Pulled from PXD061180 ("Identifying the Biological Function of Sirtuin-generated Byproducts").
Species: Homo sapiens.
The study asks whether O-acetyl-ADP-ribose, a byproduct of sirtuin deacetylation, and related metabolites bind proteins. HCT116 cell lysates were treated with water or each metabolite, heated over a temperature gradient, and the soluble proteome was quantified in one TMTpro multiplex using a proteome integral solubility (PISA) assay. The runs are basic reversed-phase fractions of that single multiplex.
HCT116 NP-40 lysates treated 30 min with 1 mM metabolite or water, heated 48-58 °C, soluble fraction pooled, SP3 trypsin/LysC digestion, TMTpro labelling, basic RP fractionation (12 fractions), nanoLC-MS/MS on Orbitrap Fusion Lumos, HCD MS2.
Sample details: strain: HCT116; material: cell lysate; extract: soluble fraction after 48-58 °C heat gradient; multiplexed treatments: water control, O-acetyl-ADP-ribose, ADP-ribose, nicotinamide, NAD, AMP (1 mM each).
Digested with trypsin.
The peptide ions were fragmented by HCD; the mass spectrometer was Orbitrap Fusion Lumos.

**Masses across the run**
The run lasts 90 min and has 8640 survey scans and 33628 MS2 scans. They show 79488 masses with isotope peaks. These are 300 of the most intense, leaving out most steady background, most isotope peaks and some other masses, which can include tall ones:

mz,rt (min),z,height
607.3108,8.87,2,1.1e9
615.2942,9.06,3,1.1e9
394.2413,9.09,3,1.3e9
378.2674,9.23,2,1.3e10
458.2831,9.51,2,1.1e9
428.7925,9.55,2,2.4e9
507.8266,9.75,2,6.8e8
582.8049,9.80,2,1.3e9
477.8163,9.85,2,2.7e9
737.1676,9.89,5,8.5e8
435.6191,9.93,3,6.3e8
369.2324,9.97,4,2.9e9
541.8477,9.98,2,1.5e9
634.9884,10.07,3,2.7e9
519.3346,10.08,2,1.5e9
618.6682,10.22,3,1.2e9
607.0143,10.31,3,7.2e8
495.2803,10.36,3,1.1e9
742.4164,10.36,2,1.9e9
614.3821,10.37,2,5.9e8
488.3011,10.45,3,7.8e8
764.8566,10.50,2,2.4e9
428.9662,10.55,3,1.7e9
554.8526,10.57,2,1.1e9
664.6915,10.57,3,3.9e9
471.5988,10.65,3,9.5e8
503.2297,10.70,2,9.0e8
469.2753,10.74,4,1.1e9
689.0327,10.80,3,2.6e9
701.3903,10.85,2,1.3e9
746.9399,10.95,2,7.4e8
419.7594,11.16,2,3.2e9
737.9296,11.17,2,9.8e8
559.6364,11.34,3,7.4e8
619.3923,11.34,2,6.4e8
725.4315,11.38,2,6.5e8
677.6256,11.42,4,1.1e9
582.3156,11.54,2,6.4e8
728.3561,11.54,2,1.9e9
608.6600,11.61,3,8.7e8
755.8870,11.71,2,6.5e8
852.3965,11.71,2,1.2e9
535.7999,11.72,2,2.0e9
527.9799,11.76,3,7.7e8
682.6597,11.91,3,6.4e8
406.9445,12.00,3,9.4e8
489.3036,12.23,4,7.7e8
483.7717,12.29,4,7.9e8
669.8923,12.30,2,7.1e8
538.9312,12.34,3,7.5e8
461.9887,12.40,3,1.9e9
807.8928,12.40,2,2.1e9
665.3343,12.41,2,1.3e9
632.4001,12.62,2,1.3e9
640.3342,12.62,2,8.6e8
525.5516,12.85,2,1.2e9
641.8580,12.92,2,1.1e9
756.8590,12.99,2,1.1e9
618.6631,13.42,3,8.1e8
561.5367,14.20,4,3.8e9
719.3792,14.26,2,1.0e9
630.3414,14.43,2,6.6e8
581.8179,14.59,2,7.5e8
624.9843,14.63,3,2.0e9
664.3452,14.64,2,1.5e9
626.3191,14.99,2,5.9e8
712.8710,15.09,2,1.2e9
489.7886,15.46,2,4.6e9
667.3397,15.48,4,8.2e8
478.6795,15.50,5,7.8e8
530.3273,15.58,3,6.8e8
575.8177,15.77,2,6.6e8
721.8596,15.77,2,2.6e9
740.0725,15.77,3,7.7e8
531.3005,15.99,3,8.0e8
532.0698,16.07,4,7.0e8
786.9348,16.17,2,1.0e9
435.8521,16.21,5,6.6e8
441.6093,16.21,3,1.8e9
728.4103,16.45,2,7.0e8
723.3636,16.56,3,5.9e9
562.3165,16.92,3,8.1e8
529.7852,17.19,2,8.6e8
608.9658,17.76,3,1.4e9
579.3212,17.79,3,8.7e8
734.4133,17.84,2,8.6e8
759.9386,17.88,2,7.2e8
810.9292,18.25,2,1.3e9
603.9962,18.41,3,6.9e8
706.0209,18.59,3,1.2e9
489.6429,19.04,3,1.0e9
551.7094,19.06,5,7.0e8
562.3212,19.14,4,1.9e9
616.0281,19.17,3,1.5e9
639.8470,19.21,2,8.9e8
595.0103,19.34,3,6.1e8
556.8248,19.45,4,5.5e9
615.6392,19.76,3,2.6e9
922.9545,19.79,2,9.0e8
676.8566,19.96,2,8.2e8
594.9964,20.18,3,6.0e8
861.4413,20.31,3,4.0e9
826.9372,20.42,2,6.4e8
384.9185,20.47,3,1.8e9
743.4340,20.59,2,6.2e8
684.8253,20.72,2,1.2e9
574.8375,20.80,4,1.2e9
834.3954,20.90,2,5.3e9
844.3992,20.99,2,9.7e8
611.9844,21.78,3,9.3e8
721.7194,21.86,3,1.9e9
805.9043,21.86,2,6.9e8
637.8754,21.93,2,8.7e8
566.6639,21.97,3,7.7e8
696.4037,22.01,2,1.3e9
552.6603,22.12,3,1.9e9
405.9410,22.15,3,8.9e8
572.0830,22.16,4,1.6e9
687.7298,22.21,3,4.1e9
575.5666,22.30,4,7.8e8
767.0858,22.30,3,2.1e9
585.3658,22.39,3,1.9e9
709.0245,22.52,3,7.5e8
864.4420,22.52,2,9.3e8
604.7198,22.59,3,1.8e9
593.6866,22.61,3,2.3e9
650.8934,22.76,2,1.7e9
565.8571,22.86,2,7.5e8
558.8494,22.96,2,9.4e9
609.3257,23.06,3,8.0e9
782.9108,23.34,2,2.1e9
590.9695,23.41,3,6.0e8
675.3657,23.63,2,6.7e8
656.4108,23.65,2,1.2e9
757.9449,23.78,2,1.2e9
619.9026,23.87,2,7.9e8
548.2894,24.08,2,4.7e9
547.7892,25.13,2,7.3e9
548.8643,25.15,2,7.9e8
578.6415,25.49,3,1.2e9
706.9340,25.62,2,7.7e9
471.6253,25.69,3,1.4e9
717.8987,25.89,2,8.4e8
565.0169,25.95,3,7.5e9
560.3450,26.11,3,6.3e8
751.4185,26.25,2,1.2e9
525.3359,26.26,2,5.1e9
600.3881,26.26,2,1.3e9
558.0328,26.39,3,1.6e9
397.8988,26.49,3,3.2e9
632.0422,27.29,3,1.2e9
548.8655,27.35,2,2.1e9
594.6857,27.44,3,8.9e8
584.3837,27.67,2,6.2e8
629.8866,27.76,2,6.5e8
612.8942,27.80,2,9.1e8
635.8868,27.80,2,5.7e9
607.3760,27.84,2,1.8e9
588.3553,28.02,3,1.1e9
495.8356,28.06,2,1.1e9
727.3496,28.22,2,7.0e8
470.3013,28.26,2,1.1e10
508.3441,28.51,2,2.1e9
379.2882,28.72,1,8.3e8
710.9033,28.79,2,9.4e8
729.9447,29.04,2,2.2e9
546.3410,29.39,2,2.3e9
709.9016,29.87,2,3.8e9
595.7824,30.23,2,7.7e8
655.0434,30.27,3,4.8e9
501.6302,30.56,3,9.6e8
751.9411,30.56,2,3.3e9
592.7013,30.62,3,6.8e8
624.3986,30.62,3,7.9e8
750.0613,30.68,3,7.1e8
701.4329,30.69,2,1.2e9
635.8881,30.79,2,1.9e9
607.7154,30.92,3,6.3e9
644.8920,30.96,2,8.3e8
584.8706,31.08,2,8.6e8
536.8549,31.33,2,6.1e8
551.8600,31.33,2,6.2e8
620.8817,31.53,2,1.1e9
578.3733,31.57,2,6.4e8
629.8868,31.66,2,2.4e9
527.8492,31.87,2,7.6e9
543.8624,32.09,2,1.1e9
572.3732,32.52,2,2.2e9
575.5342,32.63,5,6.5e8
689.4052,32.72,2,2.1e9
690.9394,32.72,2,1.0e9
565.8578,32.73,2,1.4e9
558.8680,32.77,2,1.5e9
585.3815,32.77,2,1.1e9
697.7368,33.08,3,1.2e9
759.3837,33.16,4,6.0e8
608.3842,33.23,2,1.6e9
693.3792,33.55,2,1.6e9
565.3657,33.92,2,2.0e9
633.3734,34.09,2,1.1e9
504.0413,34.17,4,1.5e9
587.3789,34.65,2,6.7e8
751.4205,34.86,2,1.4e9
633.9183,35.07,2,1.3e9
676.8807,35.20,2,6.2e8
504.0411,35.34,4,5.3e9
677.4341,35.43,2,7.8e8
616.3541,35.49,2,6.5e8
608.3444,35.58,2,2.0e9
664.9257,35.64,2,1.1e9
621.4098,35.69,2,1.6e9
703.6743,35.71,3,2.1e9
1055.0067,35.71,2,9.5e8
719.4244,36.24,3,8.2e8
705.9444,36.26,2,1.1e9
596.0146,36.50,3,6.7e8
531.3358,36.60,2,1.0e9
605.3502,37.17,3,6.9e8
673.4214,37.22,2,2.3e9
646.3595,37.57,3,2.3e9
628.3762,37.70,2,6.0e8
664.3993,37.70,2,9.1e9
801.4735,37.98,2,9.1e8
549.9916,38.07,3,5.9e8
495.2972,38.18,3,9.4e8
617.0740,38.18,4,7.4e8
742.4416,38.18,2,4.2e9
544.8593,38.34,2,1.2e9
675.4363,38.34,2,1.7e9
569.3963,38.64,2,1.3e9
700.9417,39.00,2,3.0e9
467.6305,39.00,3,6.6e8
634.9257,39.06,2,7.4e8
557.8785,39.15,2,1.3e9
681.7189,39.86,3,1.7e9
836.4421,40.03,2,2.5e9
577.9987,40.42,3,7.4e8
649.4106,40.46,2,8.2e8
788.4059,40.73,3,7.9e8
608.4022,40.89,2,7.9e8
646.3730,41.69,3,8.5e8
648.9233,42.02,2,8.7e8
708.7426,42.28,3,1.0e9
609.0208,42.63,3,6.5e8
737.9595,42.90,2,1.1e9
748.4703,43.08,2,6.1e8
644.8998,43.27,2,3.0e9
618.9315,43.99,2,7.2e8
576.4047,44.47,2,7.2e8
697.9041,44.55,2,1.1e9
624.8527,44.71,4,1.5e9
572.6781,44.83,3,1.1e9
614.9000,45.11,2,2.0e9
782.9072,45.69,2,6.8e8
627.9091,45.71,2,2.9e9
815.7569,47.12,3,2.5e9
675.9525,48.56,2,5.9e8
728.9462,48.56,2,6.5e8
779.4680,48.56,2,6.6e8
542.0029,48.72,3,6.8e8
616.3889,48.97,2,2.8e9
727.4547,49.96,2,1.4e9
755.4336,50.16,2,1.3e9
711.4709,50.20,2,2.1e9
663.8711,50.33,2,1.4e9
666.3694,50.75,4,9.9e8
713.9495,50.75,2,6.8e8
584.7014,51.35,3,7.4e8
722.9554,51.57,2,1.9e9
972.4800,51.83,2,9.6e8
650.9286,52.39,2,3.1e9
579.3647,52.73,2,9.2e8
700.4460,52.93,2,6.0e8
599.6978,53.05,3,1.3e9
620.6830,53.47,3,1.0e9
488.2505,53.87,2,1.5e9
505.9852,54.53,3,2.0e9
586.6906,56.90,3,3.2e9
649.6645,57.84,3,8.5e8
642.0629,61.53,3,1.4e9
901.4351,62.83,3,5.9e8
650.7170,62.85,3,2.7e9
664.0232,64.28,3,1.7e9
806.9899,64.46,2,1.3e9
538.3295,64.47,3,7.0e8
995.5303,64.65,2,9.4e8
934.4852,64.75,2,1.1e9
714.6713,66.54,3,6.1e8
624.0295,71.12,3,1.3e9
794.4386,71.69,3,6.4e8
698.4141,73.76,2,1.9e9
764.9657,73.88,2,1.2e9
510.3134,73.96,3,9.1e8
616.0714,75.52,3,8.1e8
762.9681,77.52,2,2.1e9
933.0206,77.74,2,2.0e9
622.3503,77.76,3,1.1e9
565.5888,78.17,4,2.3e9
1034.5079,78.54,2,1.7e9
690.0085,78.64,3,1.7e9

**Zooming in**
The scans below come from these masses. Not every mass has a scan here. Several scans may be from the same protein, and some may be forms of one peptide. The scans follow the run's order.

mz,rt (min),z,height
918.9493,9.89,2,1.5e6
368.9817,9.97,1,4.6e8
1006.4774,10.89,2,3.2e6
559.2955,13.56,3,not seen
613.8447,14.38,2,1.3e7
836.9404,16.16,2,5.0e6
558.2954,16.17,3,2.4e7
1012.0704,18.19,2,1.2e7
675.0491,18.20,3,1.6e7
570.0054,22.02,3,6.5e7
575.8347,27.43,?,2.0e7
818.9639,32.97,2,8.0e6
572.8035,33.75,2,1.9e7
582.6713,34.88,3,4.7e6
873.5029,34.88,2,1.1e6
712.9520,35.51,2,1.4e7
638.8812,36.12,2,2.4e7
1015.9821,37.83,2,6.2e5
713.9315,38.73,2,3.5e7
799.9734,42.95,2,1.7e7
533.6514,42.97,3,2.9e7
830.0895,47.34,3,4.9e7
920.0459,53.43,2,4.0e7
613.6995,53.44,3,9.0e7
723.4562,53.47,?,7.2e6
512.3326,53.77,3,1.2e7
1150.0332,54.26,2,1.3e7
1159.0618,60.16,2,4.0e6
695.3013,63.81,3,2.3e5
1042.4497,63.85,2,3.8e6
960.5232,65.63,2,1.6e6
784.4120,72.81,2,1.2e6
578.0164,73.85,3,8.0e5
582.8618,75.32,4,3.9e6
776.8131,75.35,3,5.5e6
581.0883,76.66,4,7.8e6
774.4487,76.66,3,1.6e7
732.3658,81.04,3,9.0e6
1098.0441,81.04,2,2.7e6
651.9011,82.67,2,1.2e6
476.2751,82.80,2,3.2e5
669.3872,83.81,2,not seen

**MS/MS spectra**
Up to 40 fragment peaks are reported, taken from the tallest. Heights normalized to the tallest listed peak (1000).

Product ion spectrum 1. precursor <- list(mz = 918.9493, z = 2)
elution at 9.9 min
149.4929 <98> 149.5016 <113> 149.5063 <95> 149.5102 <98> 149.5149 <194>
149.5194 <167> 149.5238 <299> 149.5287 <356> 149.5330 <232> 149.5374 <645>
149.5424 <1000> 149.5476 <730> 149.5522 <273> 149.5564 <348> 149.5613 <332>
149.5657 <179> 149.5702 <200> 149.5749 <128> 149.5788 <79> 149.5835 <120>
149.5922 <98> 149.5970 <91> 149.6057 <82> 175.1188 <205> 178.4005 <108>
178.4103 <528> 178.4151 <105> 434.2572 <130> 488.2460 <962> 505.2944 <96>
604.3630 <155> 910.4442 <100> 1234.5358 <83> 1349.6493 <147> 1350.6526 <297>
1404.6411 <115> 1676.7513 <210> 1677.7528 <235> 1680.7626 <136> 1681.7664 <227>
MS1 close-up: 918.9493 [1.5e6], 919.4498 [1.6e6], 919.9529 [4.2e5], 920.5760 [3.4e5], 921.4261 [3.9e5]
Ions assigned:
175.1188,y1
434.2572,b1
488.2460,y4
505.2944,b2
604.3630,b3
1349.6493,b11
Potential peptides: {"(tmtpro)-EAVSSSQGPSDPTDR": "high, 90%"}
From: Protein PMS2CL (PMS2CL, Q68D20)

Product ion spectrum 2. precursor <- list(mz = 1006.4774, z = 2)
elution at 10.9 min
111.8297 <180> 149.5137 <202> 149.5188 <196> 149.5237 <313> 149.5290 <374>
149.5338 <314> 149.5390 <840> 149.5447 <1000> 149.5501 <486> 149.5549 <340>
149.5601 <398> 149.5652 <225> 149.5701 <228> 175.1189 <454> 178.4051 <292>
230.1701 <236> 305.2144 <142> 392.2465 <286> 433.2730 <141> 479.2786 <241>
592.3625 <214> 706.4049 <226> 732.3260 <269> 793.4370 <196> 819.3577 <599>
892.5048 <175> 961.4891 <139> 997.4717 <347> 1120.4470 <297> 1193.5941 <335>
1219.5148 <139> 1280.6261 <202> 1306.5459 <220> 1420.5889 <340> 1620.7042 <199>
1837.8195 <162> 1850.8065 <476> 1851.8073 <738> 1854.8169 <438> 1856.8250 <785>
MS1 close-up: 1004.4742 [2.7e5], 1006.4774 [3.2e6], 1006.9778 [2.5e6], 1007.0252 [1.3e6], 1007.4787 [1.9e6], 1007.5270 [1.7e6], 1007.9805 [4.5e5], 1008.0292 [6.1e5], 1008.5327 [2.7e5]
Ions assigned:
175.1189,y1
305.2144,whole tag
392.2465,b1
479.2786,b2
592.3625,b3
706.4049,b4
732.3260,y7
793.4370,b5
819.3577,y8
892.5048,b6
997.4717,precursor-H2O^2
1120.4470,y11
1193.5941,b9
1219.5148,y12
1280.6261,b10
1306.5459,y13
1420.5889,y14
1620.7042,y16
1837.8195,b16
Potential peptides: {"(tmtpro)-SSINSVDGESPNGSSDR": "very high, 99%"}
From: TBC1 domain family member 23 (TBC1D23, Q9NUY8)

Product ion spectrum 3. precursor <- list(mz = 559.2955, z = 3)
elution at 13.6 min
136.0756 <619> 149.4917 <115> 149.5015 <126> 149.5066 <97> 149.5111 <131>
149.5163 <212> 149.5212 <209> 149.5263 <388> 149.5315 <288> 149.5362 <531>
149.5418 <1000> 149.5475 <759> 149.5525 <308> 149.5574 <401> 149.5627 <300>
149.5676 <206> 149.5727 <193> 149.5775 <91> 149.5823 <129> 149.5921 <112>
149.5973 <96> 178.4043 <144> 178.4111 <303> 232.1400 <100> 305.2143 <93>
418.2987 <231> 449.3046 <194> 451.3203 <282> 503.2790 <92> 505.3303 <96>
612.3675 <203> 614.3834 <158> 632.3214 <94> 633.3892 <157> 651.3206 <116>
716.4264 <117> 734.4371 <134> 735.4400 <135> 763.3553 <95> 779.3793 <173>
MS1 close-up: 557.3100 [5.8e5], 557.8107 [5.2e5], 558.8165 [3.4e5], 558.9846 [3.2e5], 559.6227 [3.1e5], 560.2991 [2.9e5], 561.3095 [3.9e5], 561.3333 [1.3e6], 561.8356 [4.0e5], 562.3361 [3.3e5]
Ions assigned:
136.0756,immonium Y
232.1400,y2
305.2143,whole tag
418.2987,b1
505.3303,b2
633.3892,b3
651.3206,y5
716.4264,b4-H2O
734.4371,b4
779.3793,y6
Potential peptides: {"(tmtpro)-ISQTYQQQYGR": "very high, 99%"}
From: Annexin A4 (ANXA4, P09525)

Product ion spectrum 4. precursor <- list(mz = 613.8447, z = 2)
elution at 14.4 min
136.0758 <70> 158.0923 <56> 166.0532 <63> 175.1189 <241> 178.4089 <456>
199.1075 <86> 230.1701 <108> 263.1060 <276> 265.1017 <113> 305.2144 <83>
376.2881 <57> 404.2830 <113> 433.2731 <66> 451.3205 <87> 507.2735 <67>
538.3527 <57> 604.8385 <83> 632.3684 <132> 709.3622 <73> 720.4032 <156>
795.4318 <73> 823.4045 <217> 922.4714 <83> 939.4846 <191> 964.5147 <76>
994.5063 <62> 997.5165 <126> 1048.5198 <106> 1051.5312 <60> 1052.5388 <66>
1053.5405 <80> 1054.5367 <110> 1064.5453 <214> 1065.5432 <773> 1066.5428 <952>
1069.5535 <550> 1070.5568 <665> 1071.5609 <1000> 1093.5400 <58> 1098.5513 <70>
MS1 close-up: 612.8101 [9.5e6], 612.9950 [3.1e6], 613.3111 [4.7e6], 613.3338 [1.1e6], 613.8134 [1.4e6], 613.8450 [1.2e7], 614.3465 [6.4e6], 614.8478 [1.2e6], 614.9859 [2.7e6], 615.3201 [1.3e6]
Ions assigned:
136.0758,immonium Y
158.0923,y1-NH3
175.1189,y1
305.2144,whole tag
376.2881,a1
404.2830,b1
604.8385,precursor-H2O^2
632.3684,b4
709.3622,y7
795.4318,b5
823.4045,y8
939.4846,b7
Potential peptides: {"(tmtpro)-VNGGYSGLR": "very high, 99%"}
From: Mannosyl-oligosaccharide 1,2-alpha-mannosidase IA (MAN1A1, P33908)

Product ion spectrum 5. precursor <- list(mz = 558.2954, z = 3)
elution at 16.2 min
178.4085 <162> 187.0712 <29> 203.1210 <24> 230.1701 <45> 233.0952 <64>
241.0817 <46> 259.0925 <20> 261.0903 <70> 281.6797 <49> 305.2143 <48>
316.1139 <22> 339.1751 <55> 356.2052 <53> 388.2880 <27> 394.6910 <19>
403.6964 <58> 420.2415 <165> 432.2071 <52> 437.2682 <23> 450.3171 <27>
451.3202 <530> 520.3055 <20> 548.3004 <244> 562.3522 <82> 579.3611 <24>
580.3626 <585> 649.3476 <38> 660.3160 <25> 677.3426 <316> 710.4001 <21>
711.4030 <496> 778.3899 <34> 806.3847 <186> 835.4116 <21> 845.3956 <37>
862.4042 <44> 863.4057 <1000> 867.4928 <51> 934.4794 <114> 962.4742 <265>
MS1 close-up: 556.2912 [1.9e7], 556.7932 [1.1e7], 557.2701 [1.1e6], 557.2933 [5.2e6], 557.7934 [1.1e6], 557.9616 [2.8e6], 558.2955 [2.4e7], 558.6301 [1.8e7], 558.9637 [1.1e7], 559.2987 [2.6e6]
Ions assigned:
187.0712,internal EG
233.0952,internal ME-CO
241.0817,internal EE-H2O
259.0925,internal EE
261.0903,internal ME
281.6797,y2-H2O^2
305.2143,whole tag
316.1139,internal EEG
356.2052,y3^2
420.2415,b1
451.3202,y1
520.3055,a2
548.3004,b2
562.3522,y2-H2O
580.3626,y2
649.3476,a3
660.3160,b3-NH3
677.3426,b3
711.4030,y3
778.3899,a4
806.3847,b4
835.4116,a5
845.3956,b5-H2O
863.4057,b5
867.4928,y5
934.4794,a6
962.4742,b6
Potential peptides: {"(tmtpro)-DQEEGVMEK(tmtpro)": "very high, 99%"}
From: Metal cation symporter ZIP14 (SLC39A14, Q15043)

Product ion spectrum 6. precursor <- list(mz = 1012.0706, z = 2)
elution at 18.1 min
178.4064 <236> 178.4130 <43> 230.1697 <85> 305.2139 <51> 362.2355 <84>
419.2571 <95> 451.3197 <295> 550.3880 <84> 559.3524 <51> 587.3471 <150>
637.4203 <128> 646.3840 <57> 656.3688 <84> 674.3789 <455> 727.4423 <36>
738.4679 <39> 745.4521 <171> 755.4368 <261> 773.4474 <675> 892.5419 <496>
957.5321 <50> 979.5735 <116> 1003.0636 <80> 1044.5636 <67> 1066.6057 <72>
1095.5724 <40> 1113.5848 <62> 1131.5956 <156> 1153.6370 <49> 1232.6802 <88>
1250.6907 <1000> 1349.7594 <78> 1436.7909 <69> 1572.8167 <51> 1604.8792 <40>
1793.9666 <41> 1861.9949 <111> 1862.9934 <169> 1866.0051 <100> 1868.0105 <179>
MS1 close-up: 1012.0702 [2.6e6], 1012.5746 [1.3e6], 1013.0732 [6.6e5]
Ions assigned:
305.2139,whole tag
362.2355,b1
419.2571,b2
451.3197,y1
550.3880,y2
559.3524,a4
587.3471,b4
637.4203,y3
646.3840,a5
656.3688,b5-H2O
674.3789,b5
738.4679,y4
745.4521,a6
755.4368,b6-H2O
773.4474,b6
892.5419,y6
957.5321,b8
979.5735,y7
1003.0636,precursor-H2O^2
1044.5636,b9
1066.6057,y8
1113.5848,b10-H2O
1131.5956,b10
1153.6370,y9
1232.6802,y10-H2O
1250.6907,y10
1349.7594,y11
1436.7909,y12
1572.8167,b15
1604.8792,y14
Potential peptides: {"(tmtpro)-GGPASVPSSSPGTSVK(tmtpro)": "very high, 99%"}
From: Cytoplasmic dynein 1 light intermediate chain 2 (DYNC1LI2, O43237)

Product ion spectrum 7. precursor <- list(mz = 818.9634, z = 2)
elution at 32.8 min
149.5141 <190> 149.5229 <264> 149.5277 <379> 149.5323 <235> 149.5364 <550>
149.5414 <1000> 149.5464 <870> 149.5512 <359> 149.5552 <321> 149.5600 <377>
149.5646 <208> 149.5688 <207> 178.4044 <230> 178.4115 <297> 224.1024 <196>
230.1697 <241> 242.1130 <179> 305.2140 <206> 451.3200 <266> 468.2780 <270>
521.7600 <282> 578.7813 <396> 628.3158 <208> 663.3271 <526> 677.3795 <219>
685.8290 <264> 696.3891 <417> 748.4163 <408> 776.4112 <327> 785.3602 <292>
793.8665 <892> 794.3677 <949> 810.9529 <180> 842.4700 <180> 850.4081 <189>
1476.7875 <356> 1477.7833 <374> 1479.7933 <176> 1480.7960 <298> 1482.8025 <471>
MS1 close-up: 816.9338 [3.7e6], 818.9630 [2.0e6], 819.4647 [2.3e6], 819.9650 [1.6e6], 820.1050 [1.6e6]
Ions assigned:
305.2140,whole tag
451.3200,y1
468.2780,b1
696.3891,b3
842.4700,y4
Potential peptides: {"(tmtpro)-YLDVYNNK(tmtpro)": "low, 50%"}
From: Serine/threonine-protein phosphatase 2B catalytic subunit beta isoform (PPP3CB, P16298) (or a close relative), if the peptide is right

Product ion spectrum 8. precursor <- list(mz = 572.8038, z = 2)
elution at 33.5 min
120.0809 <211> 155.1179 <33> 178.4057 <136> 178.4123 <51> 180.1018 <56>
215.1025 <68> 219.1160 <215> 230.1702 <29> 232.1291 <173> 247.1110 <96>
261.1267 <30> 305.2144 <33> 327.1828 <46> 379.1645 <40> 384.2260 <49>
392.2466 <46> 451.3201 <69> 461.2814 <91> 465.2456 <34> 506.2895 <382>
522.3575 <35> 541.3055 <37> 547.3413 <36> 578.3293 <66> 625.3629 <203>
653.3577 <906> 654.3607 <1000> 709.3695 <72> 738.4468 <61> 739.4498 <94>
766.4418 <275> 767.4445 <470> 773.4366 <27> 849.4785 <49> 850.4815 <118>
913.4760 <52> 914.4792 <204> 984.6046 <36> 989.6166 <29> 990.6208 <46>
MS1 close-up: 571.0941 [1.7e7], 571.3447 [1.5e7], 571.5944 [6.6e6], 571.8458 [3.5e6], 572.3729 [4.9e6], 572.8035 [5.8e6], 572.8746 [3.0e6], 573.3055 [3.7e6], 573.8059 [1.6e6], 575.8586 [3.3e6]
Ions assigned:
120.0809,immonium F
215.1025,y2-NH3
219.1160,internal M(ox)V-CO
232.1291,y2
247.1110,internal M(ox)V
261.1267,internal IM(ox)
305.2144,whole tag
379.1645,y3
392.2466,b1
506.2895,b2
625.3629,a3
653.3577,b3
738.4468,a4
766.4418,b4
849.4785,b5-CH4SO
913.4760,b5
Potential peptides: {"(tmtpro)-SNFIM(ox)VN": "very high, 98%"}
From: Negative elongation factor C/D (NELFCD, Q8IXH7)

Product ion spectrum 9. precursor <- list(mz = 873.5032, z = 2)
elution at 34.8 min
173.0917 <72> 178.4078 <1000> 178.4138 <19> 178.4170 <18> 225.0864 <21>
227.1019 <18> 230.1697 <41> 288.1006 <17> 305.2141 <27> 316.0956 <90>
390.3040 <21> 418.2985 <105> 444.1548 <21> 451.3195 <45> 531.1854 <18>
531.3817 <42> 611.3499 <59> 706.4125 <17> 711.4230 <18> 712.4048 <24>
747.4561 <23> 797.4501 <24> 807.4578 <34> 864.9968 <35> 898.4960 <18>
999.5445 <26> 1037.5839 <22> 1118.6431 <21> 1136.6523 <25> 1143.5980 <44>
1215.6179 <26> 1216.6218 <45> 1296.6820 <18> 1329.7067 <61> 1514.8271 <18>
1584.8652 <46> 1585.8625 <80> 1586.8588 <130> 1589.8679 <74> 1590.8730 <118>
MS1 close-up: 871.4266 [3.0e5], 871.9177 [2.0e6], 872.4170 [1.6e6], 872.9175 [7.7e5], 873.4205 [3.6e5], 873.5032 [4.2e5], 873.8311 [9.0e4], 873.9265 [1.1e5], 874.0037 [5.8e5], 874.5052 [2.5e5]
Ions assigned:
305.2141,whole tag
390.3040,a1
418.2985,b1
451.3195,y1
531.3817,b2
611.3499,y2
747.4561,b4
797.4501,y4
898.4960,y5
999.5445,y6
1215.6179,y8
Potential peptides: {"(tmtpro)-LISETTSVC(cam)K(tmtpro)": "very high, 99%"}
From: 3-ketodihydrosphingosine reductase (KDSR, Q06136)

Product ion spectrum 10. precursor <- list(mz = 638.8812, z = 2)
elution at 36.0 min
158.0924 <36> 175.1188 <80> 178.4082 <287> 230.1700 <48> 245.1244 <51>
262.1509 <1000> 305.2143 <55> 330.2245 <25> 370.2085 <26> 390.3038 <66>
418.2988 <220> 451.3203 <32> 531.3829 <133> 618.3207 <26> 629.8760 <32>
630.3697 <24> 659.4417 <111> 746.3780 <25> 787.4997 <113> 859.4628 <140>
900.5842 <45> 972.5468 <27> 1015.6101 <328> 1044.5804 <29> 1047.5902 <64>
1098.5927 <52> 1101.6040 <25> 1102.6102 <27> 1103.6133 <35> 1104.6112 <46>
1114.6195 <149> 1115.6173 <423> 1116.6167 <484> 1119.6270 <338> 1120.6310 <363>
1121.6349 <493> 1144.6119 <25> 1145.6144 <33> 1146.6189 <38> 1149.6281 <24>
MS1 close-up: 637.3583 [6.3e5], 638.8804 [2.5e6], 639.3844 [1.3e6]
Ions assigned:
158.0924,y1-NH3
175.1188,y1
245.1244,y2-NH3
262.1509,y2
305.2143,whole tag
370.2085,internal LQQ
390.3038,a1
418.2988,b1
531.3829,b2
618.3207,y5
629.8760,precursor-H2O^2
630.3697,precursor-NH3^2
659.4417,b3
746.3780,y6
787.4997,b4
859.4628,y7
900.5842,b5
1015.6101,b6
Potential peptides: {"(tmtpro)-ILQQLDSR": "very high, 99%"}
From: Metal cation symporter ZIP14 (SLC39A14, Q15043)

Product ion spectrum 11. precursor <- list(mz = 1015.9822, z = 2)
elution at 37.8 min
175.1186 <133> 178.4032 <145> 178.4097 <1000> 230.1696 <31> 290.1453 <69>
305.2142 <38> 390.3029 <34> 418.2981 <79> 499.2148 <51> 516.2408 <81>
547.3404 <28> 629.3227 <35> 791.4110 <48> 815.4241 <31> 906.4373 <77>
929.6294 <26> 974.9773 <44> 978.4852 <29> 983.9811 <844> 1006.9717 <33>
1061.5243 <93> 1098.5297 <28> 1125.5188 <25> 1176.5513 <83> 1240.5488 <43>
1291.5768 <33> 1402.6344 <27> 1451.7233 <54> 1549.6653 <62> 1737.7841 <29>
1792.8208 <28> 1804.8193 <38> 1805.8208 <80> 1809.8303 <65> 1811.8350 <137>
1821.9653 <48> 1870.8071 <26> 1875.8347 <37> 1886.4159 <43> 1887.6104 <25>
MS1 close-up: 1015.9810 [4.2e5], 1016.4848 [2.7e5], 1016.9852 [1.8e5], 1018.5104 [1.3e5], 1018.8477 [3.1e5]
Ions assigned:
175.1186,y1
290.1453,y2
305.2142,whole tag
390.3029,a1
418.2981,b1
499.2148,y4-NH3
516.2408,y4
547.3404,b2
629.3227,y5
791.4110,b4
815.4241,y7
906.4373,b5
978.4852,y8
983.9811,precursor-CH4SO^2
1006.9717,precursor-H2O^2
1061.5243,y9-CH4SO
1125.5188,y9
1176.5513,y10-CH4SO
1240.5488,y10
1291.5768,y11-CH4SO
1402.6344,b9
1451.7233,b10-CH4SO
1549.6653,y13-CH4SO
Potential peptides: {"(tmtpro)-LEEDDM(ox)YSVLPEDR": "very high, 99%"}
From: ATP-binding cassette sub-family C member 4 (ABCC4, O15439)

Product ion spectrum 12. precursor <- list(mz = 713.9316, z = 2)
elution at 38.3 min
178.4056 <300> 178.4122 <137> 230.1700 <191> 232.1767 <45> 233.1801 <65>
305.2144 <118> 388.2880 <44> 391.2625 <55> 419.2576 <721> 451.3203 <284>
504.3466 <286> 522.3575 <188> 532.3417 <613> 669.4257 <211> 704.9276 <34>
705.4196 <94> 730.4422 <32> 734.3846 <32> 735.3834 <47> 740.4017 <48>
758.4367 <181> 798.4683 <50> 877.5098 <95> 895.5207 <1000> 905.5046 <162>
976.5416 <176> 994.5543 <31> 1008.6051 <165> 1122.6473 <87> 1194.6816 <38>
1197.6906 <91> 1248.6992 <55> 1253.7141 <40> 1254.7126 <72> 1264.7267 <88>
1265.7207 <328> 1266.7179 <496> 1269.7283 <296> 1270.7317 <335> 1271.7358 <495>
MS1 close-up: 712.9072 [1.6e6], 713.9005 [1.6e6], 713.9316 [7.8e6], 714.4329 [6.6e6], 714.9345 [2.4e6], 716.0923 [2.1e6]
Ions assigned:
305.2144,whole tag
391.2625,a1
419.2576,b1
451.3203,y1
504.3466,a2
522.3575,y2
532.3417,b2
669.4257,y3
704.9276,precursor-H2O^2
705.4196,precursor-NH3^2
730.4422,a4
758.4367,b4
798.4683,y4
877.5098,y5-H2O
895.5207,y5
905.5046,b5
976.5416,b6
1008.6051,y6
Potential peptides: {"(tmtpro)-NLPEFAK(tmtpro)": "very high, 99%"}
From: Negative elongation factor C/D (NELFCD, Q8IXH7)

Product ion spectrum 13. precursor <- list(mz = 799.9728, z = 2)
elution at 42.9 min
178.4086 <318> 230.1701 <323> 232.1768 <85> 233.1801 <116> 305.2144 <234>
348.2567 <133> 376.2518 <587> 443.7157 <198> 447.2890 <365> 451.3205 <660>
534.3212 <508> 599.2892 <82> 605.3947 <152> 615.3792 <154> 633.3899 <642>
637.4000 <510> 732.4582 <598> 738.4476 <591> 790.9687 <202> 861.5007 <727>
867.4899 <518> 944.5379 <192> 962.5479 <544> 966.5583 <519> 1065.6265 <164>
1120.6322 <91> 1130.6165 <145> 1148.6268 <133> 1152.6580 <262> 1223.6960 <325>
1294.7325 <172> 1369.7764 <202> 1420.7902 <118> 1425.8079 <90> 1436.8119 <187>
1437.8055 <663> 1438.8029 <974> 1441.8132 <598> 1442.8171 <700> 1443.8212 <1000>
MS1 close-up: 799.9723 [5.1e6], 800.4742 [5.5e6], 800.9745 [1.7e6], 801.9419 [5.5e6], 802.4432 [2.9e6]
Ions assigned:
305.2144,whole tag
348.2567,a1
376.2518,b1
447.2890,b2
451.3205,y1
534.3212,b3
605.3947,a4
615.3792,b4-H2O
633.3899,b4
637.4000,y2
732.4582,b5
738.4476,y3
790.9687,precursor-H2O^2
861.5007,b6
867.4899,y4
944.5379,b7-H2O
962.5479,b7
966.5583,y5
1065.6265,y6
1120.6322,a8
1130.6165,b8-H2O
1148.6268,b8
1152.6580,y7
1223.6960,y8
Potential peptides: {"(tmtpro)-AASVVETWK(tmtpro)": "very high, 99%"}
From: Negative elongation factor C/D (NELFCD, Q8IXH7)

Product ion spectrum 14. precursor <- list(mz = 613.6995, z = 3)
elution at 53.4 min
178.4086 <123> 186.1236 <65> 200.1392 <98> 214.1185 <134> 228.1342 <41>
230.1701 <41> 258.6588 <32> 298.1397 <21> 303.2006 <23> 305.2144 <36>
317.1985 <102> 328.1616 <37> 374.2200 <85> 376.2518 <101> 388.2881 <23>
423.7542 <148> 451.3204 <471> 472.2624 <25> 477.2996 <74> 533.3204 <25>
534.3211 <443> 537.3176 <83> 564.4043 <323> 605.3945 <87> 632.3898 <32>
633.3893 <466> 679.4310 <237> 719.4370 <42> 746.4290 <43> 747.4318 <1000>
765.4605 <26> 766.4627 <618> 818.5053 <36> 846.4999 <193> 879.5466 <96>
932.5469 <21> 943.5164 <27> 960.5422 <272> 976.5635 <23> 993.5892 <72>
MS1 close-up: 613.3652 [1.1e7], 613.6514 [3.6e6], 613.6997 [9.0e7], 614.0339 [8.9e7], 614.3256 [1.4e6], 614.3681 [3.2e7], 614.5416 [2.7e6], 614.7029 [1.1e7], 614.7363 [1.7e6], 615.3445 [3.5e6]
Ions assigned:
186.1236,internal VN-CO
200.1392,internal NI-CO
214.1185,internal VN
228.1342,internal NI
305.2144,whole tag
328.1616,internal NVN
376.2518,b1
451.3204,y1
477.2996,b2
534.3211,b3
564.4043,y2
605.3945,a4
633.3893,b4
679.4310,y3
719.4370,a5
747.4318,b5
766.4627,y4
818.5053,a6
846.4999,b6
879.5466,y5
932.5469,a7
943.5164,b7-NH3
960.5422,b7
976.5635,y6-NH3
993.5892,y6
Potential peptides: {"(tmtpro)-ATGVNVNISDLK(tmtpro)": "very high, 99%"}
From: Lysophospholipase D GDPD1 (GDPD1, Q8N9F7)

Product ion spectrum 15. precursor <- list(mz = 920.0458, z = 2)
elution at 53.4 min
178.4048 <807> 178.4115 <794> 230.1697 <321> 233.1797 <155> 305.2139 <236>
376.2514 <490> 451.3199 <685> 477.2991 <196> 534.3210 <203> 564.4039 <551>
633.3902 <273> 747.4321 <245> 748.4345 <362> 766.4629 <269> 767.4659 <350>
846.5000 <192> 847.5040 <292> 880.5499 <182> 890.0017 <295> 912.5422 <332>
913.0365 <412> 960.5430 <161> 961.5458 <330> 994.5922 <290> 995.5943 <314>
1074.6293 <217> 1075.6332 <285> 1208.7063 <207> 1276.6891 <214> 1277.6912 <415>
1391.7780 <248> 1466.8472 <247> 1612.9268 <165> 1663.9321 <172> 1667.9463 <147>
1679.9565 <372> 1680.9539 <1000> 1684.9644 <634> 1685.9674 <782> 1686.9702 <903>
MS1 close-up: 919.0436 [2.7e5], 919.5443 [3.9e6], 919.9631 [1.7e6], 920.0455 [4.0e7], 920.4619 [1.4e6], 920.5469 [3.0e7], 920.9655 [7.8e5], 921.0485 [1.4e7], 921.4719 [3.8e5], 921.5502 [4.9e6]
The same neutral mass as scan 14, in a different charge state and at about the same time. The peaks in common include that scan's b3, b4, b5, b6, b7, y1, y2 and y4.
Ions assigned:
305.2139,whole tag
376.2514,b1
451.3199,y1
477.2991,b2
534.3210,b3
564.4039,y2
633.3902,b4
747.4321,b5
766.4629,y4
846.5000,b6
960.5430,b7
1075.6332,y7-NH3
Potential peptides: {"(tmtpro)-ATGVNVNISDLK(tmtpro)": "very high, 99%"}
From: Lysophospholipase D GDPD1 (GDPD1, Q8N9F7)

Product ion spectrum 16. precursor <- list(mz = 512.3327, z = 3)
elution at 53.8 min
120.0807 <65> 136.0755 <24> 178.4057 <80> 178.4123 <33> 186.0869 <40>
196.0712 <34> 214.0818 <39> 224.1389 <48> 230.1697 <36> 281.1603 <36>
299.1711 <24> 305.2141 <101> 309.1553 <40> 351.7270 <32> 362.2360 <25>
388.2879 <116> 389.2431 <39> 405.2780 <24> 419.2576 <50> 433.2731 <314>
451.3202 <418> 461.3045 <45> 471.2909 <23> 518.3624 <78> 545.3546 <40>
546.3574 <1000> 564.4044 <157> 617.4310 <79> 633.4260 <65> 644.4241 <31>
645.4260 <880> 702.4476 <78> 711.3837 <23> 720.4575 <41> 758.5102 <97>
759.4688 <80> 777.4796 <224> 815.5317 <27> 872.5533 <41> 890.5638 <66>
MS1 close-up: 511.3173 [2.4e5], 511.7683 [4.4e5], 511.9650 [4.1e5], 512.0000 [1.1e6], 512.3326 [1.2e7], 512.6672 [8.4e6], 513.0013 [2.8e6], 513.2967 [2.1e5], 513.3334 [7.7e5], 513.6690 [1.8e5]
Ions assigned:
196.0712,internal GSS(-h2o)-H2O
214.0818,internal GSS(-h2o)
305.2141,whole tag
351.7270,y4-H2O^2
362.2360,b1
389.2431,y5^2
405.2780,a2
433.2731,b2
451.3202,y1
518.3624,a3
546.3574,b3
564.4044,y2
617.4310,a4
633.4260,y3
645.4260,b4
702.4476,y4-H2O
720.4575,y4
758.5102,b5
759.4688,y5-H2O
777.4796,y5
815.5317,b6
872.5533,y6-H2O
890.5638,y6
Potential peptides: {"(tmtpro)-GALVLGSS(-h2o)LK(tmtpro)": "moderate, 80%", "(tmtpro)-GALVLGS(-h2o)SLK(tmtpro)": "very low, 10%"}
The doubt is over which residue is modified.
From: Glycogenin-1 (GYG1, P46976)

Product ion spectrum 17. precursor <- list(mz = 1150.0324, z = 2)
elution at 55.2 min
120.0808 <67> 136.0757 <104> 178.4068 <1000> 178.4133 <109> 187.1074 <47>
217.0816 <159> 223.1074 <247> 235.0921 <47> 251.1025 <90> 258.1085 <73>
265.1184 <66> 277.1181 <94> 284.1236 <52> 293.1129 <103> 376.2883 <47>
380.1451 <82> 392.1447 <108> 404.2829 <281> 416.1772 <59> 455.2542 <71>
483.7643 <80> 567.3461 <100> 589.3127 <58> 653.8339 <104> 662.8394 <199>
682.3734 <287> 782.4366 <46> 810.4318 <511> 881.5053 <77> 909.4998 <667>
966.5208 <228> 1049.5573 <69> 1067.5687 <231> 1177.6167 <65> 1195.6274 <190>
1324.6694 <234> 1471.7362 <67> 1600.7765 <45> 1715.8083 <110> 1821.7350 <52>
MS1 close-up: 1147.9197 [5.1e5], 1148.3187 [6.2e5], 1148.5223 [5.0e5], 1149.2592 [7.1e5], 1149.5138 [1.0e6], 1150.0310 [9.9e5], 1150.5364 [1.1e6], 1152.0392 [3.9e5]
Ions assigned: no assignments
Potential peptides: no reliable match

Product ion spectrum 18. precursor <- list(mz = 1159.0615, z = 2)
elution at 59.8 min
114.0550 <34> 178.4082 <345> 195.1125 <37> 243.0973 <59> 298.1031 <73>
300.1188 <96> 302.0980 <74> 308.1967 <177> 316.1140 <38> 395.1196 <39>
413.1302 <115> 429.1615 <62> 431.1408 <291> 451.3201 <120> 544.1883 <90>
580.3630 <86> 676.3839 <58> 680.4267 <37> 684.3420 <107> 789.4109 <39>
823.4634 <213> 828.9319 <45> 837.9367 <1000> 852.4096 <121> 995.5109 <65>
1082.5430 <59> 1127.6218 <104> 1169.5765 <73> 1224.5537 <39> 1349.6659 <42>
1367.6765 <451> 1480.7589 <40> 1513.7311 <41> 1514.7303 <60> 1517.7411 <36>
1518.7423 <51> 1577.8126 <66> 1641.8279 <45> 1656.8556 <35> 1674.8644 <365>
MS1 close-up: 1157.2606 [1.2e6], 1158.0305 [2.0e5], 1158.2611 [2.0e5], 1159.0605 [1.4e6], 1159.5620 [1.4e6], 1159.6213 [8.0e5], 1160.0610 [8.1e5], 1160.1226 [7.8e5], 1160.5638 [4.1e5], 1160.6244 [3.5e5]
Ions assigned:
114.0550,b1
195.1125,internal PP
243.0973,b2
298.1031,internal EGE-H2O
300.1188,b3
302.0980,internal GED
308.1967,internal PPL
316.1140,internal EGE
429.1615,b4
431.1408,internal EGED
451.3201,y1
544.1883,b5
580.3630,y2
684.3420,y10^2
789.4109,y12^2
823.4634,y4
828.9319,y13-H2O^2
837.9367,y13^2
995.5109,y6
1082.5430,y7
1169.5765,y8
1349.6659,y10-H2O
1367.6765,y10
1480.7589,y11
1577.8126,y12
1656.8556,y13-H2O
1674.8644,y13
Potential peptides: {"(ac)-AEGEDVPPLPTSSGDGWEK(tmtpro)": "very high, 99%"}
From: TBC1 domain family member 23 (TBC1D23, Q9NUY8)

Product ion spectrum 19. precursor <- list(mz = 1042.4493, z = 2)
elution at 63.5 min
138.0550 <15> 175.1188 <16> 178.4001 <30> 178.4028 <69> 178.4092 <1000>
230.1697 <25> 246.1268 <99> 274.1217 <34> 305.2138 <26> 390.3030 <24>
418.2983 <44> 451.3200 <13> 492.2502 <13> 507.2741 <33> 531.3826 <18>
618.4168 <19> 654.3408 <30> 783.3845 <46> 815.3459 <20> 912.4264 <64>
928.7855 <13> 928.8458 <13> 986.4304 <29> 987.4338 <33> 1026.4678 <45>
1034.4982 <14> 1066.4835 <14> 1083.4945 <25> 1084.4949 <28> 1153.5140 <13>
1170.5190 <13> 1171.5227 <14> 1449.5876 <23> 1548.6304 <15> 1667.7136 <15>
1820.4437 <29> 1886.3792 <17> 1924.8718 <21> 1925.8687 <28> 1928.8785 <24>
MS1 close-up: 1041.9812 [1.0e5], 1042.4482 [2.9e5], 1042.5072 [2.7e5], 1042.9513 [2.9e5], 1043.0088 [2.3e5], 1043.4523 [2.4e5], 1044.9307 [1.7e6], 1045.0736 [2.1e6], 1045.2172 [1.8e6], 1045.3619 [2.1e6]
Ions assigned:
305.2138,whole tag
507.2741,b2
654.3408,b3
783.3845,b4
912.4264,b5
1026.4678,b6
1083.4945,b7
1084.4949,b7 13C
1170.5190,b8
1171.5227,b8 13C
Potential peptides: {"(tmtpro)-SDFEENGSM(ox)DNVC(cam)LF": "high, 90%"}
From: V-type proton ATPase subunit B, brain isoform (ATP6V1B2, P21281)

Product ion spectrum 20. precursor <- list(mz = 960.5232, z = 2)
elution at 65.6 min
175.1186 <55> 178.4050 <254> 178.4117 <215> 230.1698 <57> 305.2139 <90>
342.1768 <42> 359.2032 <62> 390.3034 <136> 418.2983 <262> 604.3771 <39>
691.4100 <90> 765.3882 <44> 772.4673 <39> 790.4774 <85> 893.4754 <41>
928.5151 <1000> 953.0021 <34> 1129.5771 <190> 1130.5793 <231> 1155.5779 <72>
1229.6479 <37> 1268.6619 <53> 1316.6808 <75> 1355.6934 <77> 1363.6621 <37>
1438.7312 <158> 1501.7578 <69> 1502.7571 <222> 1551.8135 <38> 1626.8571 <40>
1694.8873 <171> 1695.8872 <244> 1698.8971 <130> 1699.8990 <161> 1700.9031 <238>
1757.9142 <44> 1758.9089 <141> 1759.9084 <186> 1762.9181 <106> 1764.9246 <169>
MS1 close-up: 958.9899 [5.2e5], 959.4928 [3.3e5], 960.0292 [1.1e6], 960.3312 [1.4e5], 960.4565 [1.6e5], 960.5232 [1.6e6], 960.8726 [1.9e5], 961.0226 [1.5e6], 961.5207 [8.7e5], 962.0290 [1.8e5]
Ions assigned:
175.1186,y1
305.2139,whole tag
342.1768,y3-NH3
359.2032,y3
390.3034,a1
418.2983,b1
765.3882,y7
928.5151,precursor-CH4SO^2
1155.5779,y10
1268.6619,y11
1355.6934,y12
1438.7312,y13-CH4SO
Potential peptides: {"(tmtpro)-LM(ox)SINYLGSVYPSR": "high, 90%"}
From: 3-ketodihydrosphingosine reductase (KDSR, Q06136)

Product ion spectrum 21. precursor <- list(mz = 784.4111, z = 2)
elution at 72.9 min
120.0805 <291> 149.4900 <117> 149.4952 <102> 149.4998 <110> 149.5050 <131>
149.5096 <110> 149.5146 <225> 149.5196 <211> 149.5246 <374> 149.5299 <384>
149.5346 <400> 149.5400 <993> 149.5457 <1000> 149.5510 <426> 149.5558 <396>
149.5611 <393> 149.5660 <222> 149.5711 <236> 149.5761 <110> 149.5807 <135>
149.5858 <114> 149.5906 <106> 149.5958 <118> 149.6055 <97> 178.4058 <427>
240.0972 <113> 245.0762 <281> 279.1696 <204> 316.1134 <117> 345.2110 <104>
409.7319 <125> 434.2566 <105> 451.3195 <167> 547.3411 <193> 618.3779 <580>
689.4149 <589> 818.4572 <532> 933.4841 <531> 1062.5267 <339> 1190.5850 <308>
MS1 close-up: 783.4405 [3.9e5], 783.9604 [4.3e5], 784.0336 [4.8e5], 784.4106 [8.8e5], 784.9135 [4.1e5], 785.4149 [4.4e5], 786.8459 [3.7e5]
Ions assigned:
120.0805,immonium F
279.1696,y2
316.1134,internal AED
434.2566,b1
547.3411,b2
618.3779,b3
689.4149,b4
818.4572,b5
933.4841,b6
1062.5267,b7
1190.5850,b8
Potential peptides: {"(tmtpro)-ELAAEDEQVFL": "very high, 99%"}
From: Cytoplasmic dynein 1 light intermediate chain 2 (DYNC1LI2, O43237)

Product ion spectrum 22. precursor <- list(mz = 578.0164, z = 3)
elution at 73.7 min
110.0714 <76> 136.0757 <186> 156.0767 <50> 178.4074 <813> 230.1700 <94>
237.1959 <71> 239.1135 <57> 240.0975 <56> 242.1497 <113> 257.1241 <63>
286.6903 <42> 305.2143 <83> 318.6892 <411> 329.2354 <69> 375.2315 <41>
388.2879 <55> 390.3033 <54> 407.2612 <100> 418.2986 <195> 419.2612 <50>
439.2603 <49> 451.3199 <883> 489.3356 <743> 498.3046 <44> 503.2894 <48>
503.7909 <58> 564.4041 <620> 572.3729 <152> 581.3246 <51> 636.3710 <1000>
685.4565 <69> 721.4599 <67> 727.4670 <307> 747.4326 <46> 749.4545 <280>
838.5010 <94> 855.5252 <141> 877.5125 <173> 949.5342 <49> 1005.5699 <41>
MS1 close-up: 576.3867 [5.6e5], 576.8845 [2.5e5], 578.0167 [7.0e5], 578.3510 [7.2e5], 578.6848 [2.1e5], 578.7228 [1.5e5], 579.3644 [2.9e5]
Ions assigned:
136.0757,immonium Y
242.1497,internal IQ
257.1241,internal QQ
305.2143,whole tag
390.3033,a1
418.2986,b1
451.3199,y1
489.3356,b2
564.4041,y2
572.3729,b3-CH4SO
636.3710,b3
685.4565,b4-CH4SO
721.4599,a4
727.4670,y3
749.4545,b4
838.5010,y4-NH3
855.5252,y4
877.5125,b5
1005.5699,b6
Potential peptides: {"(tmtpro)-LAM(ox)IQQYLK(tmtpro)": "very high, 99%"}
From: Spermine oxidase (SMOX, Q9NWM0)

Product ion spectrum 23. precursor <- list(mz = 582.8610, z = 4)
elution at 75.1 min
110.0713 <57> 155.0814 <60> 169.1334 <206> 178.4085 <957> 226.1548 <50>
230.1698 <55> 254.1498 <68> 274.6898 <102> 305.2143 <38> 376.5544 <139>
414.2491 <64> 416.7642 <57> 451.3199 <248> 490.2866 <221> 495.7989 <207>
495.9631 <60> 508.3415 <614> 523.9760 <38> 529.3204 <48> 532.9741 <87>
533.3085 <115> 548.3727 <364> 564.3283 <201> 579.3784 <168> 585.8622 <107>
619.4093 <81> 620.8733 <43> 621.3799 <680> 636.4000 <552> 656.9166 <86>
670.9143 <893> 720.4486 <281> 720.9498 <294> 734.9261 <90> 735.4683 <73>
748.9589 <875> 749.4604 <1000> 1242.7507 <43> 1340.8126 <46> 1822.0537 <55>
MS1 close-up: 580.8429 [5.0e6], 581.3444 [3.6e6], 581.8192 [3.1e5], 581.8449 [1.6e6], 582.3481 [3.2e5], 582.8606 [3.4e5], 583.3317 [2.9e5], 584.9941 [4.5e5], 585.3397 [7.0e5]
Ions assigned:
155.0814,internal PG
254.1498,internal VGP
305.2143,whole tag
416.7642,y6^2
451.3199,y1
508.3415,y2
529.3204,b7^2
579.3784,y3
585.8622,b8^2
621.3799,b9^2
636.4000,y4
670.9143,b10^2
720.4486,b11^2
720.9498,b11^2 13C
735.4683,y5
748.9589,b12^2
749.4604,b12^2 13C
1340.8126,b10
Potential peptides: {"(tmtpro)-TVRPGELLAVVGPVGAGK(tmtpro)": "very high, 99%"}
From: ATP-binding cassette sub-family C member 4 (ABCC4, O15439)

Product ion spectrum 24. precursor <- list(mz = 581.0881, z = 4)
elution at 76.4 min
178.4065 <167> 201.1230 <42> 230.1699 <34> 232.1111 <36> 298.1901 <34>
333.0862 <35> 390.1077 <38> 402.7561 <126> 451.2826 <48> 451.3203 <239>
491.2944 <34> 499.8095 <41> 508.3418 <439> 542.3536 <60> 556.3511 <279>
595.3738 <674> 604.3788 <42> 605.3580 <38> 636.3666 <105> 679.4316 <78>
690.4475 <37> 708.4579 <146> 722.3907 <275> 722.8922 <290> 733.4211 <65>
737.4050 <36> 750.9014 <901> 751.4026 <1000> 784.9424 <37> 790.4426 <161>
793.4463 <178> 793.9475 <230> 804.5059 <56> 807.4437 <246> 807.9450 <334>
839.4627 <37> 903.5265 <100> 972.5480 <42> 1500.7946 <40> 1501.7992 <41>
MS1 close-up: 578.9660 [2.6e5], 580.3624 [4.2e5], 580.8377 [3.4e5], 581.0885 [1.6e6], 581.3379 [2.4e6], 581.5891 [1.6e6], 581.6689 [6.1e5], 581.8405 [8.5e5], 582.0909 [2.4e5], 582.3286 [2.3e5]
Ions assigned:
201.1230,internal LS
298.1901,y3^2
333.0862,internal C(cam)GD
390.1077,internal C(cam)GDG
402.7561,b4^2
451.2826,b5^2
451.3203,y1
491.2944,b6-NH3^2
499.8095,b6^2
508.3418,y2
556.3511,b7^2
595.3738,y3
636.3666,b8^2
690.4475,y4-H2O
708.4579,y4
722.3907,b10^2
722.8922,b10^2 13C
750.9014,b11^2
751.4026,b11^2 13C
804.5059,b4
807.4437,b12^2
807.9450,b12^2 13C
1500.7946,b11
1501.7992,b11 13C
Potential peptides: {"(tmtpro)-RPVFPPLC(cam)GDGLLSGK(tmtpro)": "very high, 99%"}
From: RNA-binding protein PNO1 (PNO1, Q9NRX1)

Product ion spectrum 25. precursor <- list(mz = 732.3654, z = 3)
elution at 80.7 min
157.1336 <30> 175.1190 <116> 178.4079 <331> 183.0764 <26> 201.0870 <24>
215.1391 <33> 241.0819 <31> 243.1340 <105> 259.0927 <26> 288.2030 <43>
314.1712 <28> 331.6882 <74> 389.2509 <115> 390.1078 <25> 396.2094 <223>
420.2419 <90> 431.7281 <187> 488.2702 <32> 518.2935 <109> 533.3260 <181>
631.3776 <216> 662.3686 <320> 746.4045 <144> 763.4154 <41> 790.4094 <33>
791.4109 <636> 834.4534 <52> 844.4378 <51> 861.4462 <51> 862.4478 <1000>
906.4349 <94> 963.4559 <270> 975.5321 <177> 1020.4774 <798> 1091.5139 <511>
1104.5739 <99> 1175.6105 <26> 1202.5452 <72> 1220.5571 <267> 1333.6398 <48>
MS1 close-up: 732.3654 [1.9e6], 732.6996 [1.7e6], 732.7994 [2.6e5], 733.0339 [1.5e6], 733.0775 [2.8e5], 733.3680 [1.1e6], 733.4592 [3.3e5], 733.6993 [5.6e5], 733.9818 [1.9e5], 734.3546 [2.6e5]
Ions assigned:
175.1190,y1
183.0764,internal EA-H2O
201.0870,internal EA
215.1391,internal TL
241.0819,internal EE-H2O
243.1340,internal LE
259.0927,internal EE
288.2030,y2
314.1712,internal EAL
389.2509,y3
390.1078,internal GGC(cam)D
420.2419,b1
518.2935,y4
533.3260,b2
631.3776,y5
662.3686,b3
746.4045,y6
763.4154,a4
791.4109,b4
834.4534,a5
844.4378,b5-H2O
862.4478,b5
906.4349,y7
963.4559,y8
975.5321,b6
1020.4774,y9
1091.5139,y10
1104.5739,b7
1175.6105,b8
1202.5452,y11-H2O
1220.5571,y11
1333.6398,y12
Potential peptides: {"(tmtpro)-DLEEALEAGGC(cam)DLETLR": "very high, 99%"}
From: TBC1 domain family member 23 (TBC1D23, Q9NUY8)

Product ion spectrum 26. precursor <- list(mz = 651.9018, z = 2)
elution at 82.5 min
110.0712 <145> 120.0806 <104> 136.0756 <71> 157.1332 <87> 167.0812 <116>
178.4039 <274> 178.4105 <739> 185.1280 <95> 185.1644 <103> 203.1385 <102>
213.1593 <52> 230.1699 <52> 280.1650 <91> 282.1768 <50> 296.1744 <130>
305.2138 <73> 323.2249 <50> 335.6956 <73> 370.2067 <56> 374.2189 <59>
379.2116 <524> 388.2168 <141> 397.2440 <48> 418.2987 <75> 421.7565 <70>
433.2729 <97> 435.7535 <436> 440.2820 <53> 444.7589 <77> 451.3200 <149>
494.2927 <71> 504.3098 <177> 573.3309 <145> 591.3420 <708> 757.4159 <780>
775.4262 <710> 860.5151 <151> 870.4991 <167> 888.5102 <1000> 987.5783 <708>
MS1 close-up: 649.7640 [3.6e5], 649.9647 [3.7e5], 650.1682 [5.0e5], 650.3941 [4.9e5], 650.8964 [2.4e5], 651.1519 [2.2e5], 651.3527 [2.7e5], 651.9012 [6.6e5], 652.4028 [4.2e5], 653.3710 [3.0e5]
Ions assigned:
185.1280,y2-H2O
185.1644,internal IV-CO
203.1385,y2
213.1593,internal IV
305.2138,whole tag
397.2440,internal PSIV
433.2729,b1
504.3098,b2
573.3309,b3-H2O
591.3420,b3
757.4159,b5-H2O
775.4262,b5
860.5151,a6
870.4991,b6-H2O
888.5102,b6
987.5783,b7
Potential peptides: {"(tmtpro)-QASPSIVIAL": "very high, 99%"}
From: Ras-related protein Rab-5B (RAB5B, P61020)

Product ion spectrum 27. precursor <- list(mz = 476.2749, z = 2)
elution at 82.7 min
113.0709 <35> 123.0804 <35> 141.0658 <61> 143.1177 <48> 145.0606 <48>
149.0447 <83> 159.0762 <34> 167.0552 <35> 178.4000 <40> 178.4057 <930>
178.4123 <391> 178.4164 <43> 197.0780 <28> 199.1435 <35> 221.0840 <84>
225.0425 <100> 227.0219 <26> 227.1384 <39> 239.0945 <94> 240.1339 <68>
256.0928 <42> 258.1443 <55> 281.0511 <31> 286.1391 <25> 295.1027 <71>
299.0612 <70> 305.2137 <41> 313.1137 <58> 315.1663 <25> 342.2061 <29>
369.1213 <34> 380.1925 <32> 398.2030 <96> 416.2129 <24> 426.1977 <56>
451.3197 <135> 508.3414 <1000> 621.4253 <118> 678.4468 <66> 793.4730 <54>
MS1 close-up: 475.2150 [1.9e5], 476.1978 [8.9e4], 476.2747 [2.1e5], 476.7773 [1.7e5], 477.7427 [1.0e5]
Ions assigned:
159.0762,a2
240.1339,internal SGI-H2O
256.0928,b3-H2O
258.1443,internal SGI
305.2137,whole tag
313.1137,b4-H2O
315.1663,internal SGIG
426.1977,b5-H2O
451.3197,y1
508.3414,y2
621.4253,y3
678.4468,y4
Potential peptides: {"(ac)-GSSGIGK(tmtpro)": "low, 55%", "(ac)-GSSGLGK(tmtpro)": "very low, 25%"}
These differ only by I and L, which have the same mass.
From: 3-ketodihydrosphingosine reductase (KDSR, Q06136) (or a close relative), if the peptide is right

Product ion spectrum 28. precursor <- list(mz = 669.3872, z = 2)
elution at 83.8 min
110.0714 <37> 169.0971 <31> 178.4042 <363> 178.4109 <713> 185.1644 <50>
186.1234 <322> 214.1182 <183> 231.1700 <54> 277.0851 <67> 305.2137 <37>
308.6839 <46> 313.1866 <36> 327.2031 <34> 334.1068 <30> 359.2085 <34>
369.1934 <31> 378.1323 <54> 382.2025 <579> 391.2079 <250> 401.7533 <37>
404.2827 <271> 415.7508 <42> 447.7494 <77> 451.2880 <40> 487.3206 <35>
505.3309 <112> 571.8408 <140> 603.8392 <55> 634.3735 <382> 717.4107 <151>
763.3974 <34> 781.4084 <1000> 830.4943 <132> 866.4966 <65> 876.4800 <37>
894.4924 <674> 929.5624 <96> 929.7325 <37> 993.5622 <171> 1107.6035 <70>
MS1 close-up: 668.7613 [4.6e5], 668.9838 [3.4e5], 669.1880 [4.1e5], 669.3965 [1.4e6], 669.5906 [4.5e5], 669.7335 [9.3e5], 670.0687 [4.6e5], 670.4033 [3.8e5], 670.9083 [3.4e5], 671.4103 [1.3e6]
Ions assigned:
186.1234,internal VN-CO
214.1182,internal VN
231.1700,y2
277.0851,internal EM(ox)
305.2137,whole tag
313.1866,internal VNV
327.2031,y3-H2O
378.1323,internal TEM(ox)
404.2827,b1
487.3206,b2-H2O
505.3309,b2
634.3735,b3
717.4107,b4-CH4SO
763.3974,b4-H2O
781.4084,b4
830.4943,b5-CH4SO
866.4966,a5
876.4800,b5-H2O
894.4924,b5
929.5624,b6-CH4SO
993.5622,b6
1107.6035,b7
Potential peptides: {"(tmtpro)-VTEM(ox)LVNVL": "very high, 99%"}
From: Serine/threonine-protein phosphatase 2B catalytic subunit beta isoform (PPP3CB, P16298) (or a close relative)

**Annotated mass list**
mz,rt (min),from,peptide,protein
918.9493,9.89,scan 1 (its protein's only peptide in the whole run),(tmtpro)-EAVSSSQGPSDPTDR,PMS2CL (rests on one peptide)
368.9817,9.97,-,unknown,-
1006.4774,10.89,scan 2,(tmtpro)-SSINSVDGESPNGSSDR,TBC1D23
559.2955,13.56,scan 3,(tmtpro)-ISQTYQQQYGR,ANXA4
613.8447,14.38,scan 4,(tmtpro)-VNGGYSGLR,MAN1A1
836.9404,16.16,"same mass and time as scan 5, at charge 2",(tmtpro)-DQEEGVMEK(tmtpro),SLC39A14
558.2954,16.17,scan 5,(tmtpro)-DQEEGVMEK(tmtpro),SLC39A14
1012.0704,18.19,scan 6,(tmtpro)-GGPASVPSSSPGTSVK(tmtpro),DYNC1LI2
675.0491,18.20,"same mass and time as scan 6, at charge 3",(tmtpro)-GGPASVPSSSPGTSVK(tmtpro),DYNC1LI2
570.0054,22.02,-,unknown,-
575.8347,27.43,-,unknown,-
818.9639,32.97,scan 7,(tmtpro)-YLDVYNNK(tmtpro) (uncertain),"PPP3CB (or a close relative), if the peptide is right"
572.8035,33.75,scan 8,(tmtpro)-SNFIM(ox)VN,NELFCD
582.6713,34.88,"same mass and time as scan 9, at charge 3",(tmtpro)-LISETTSVC(cam)K(tmtpro),KDSR
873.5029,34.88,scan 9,(tmtpro)-LISETTSVC(cam)K(tmtpro),KDSR
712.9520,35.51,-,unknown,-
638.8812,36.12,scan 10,(tmtpro)-ILQQLDSR,SLC39A14
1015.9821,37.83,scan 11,(tmtpro)-LEEDDM(ox)YSVLPEDR,ABCC4
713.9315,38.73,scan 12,(tmtpro)-NLPEFAK(tmtpro),NELFCD
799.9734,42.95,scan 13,(tmtpro)-AASVVETWK(tmtpro),NELFCD
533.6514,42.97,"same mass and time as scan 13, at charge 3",(tmtpro)-AASVVETWK(tmtpro),NELFCD
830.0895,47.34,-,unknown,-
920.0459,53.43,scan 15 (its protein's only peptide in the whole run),(tmtpro)-ATGVNVNISDLK(tmtpro),GDPD1 (rests on one peptide)
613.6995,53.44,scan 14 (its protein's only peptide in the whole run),(tmtpro)-ATGVNVNISDLK(tmtpro),GDPD1 (rests on one peptide)
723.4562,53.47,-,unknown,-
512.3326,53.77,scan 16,(tmtpro)-GALVLGSS(-h2o)LK(tmtpro) (site uncertain),GYG1
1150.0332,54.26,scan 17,unknown,-
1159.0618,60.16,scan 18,(ac)-AEGEDVPPLPTSSGDGWEK(tmtpro),TBC1D23
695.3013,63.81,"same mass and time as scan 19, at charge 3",(tmtpro)-SDFEENGSM(ox)DNVC(cam)LF,ATP6V1B2
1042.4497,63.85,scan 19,(tmtpro)-SDFEENGSM(ox)DNVC(cam)LF,ATP6V1B2
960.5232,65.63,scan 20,(tmtpro)-LM(ox)SINYLGSVYPSR,KDSR
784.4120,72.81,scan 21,(tmtpro)-ELAAEDEQVFL,DYNC1LI2
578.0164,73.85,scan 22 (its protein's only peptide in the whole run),(tmtpro)-LAM(ox)IQQYLK(tmtpro),SMOX (rests on one peptide)
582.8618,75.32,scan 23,(tmtpro)-TVRPGELLAVVGPVGAGK(tmtpro),ABCC4
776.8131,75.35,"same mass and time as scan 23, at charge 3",(tmtpro)-TVRPGELLAVVGPVGAGK(tmtpro),ABCC4
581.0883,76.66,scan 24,(tmtpro)-RPVFPPLC(cam)GDGLLSGK(tmtpro),PNO1
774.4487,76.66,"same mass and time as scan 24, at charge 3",(tmtpro)-RPVFPPLC(cam)GDGLLSGK(tmtpro),PNO1
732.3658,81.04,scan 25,(tmtpro)-DLEEALEAGGC(cam)DLETLR,TBC1D23
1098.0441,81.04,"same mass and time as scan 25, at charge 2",(tmtpro)-DLEEALEAGGC(cam)DLETLR,TBC1D23
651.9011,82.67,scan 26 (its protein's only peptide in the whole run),(tmtpro)-QASPSIVIAL,RAB5B (rests on one peptide)
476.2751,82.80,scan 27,(ac)-GSSGIGK(tmtpro) (uncertain),"KDSR (or a close relative), if the peptide is right"
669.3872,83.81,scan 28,(tmtpro)-VTEM(ox)LVNVL,PPP3CB (or a close relative)

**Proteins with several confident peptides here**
- Scans 2, 18 and 25: 3 peptides of TBC1 domain family member 23 (TBC1D23, Q9NUY8). These scans cover residues 2-37 and 465-481 of its 699 residues.
- Scans 5 and 10: 2 peptides of Metal cation symporter ZIP14 (SLC39A14, Q15043). These scans cover residues 121-128 and 268-276 of its 492 residues.
- Scans 6 and 21: 2 peptides of Cytoplasmic dynein 1 light intermediate chain 2 (DYNC1LI2, O43237). These scans cover residues 353-363 and 398-413 of its 492 residues.
- Scans 8, 12 and 13: 3 peptides of Negative elongation factor C/D (NELFCD, Q8IXH7). These scans cover residues 223-229, 363-371 and 584-590 of its 590 residues.
- Scans 9 and 20: 2 peptides of 3-ketodihydrosphingosine reductase (KDSR, Q06136). These scans cover residues 141-154 and 237-246 of its 332 residues. Scan 27 may belong here too.
- Scans 11 and 23: 2 peptides of ATP-binding cassette sub-family C member 4 (ABCC4, O15439). These scans cover residues 39-52 and 434-451 of its 1325 residues.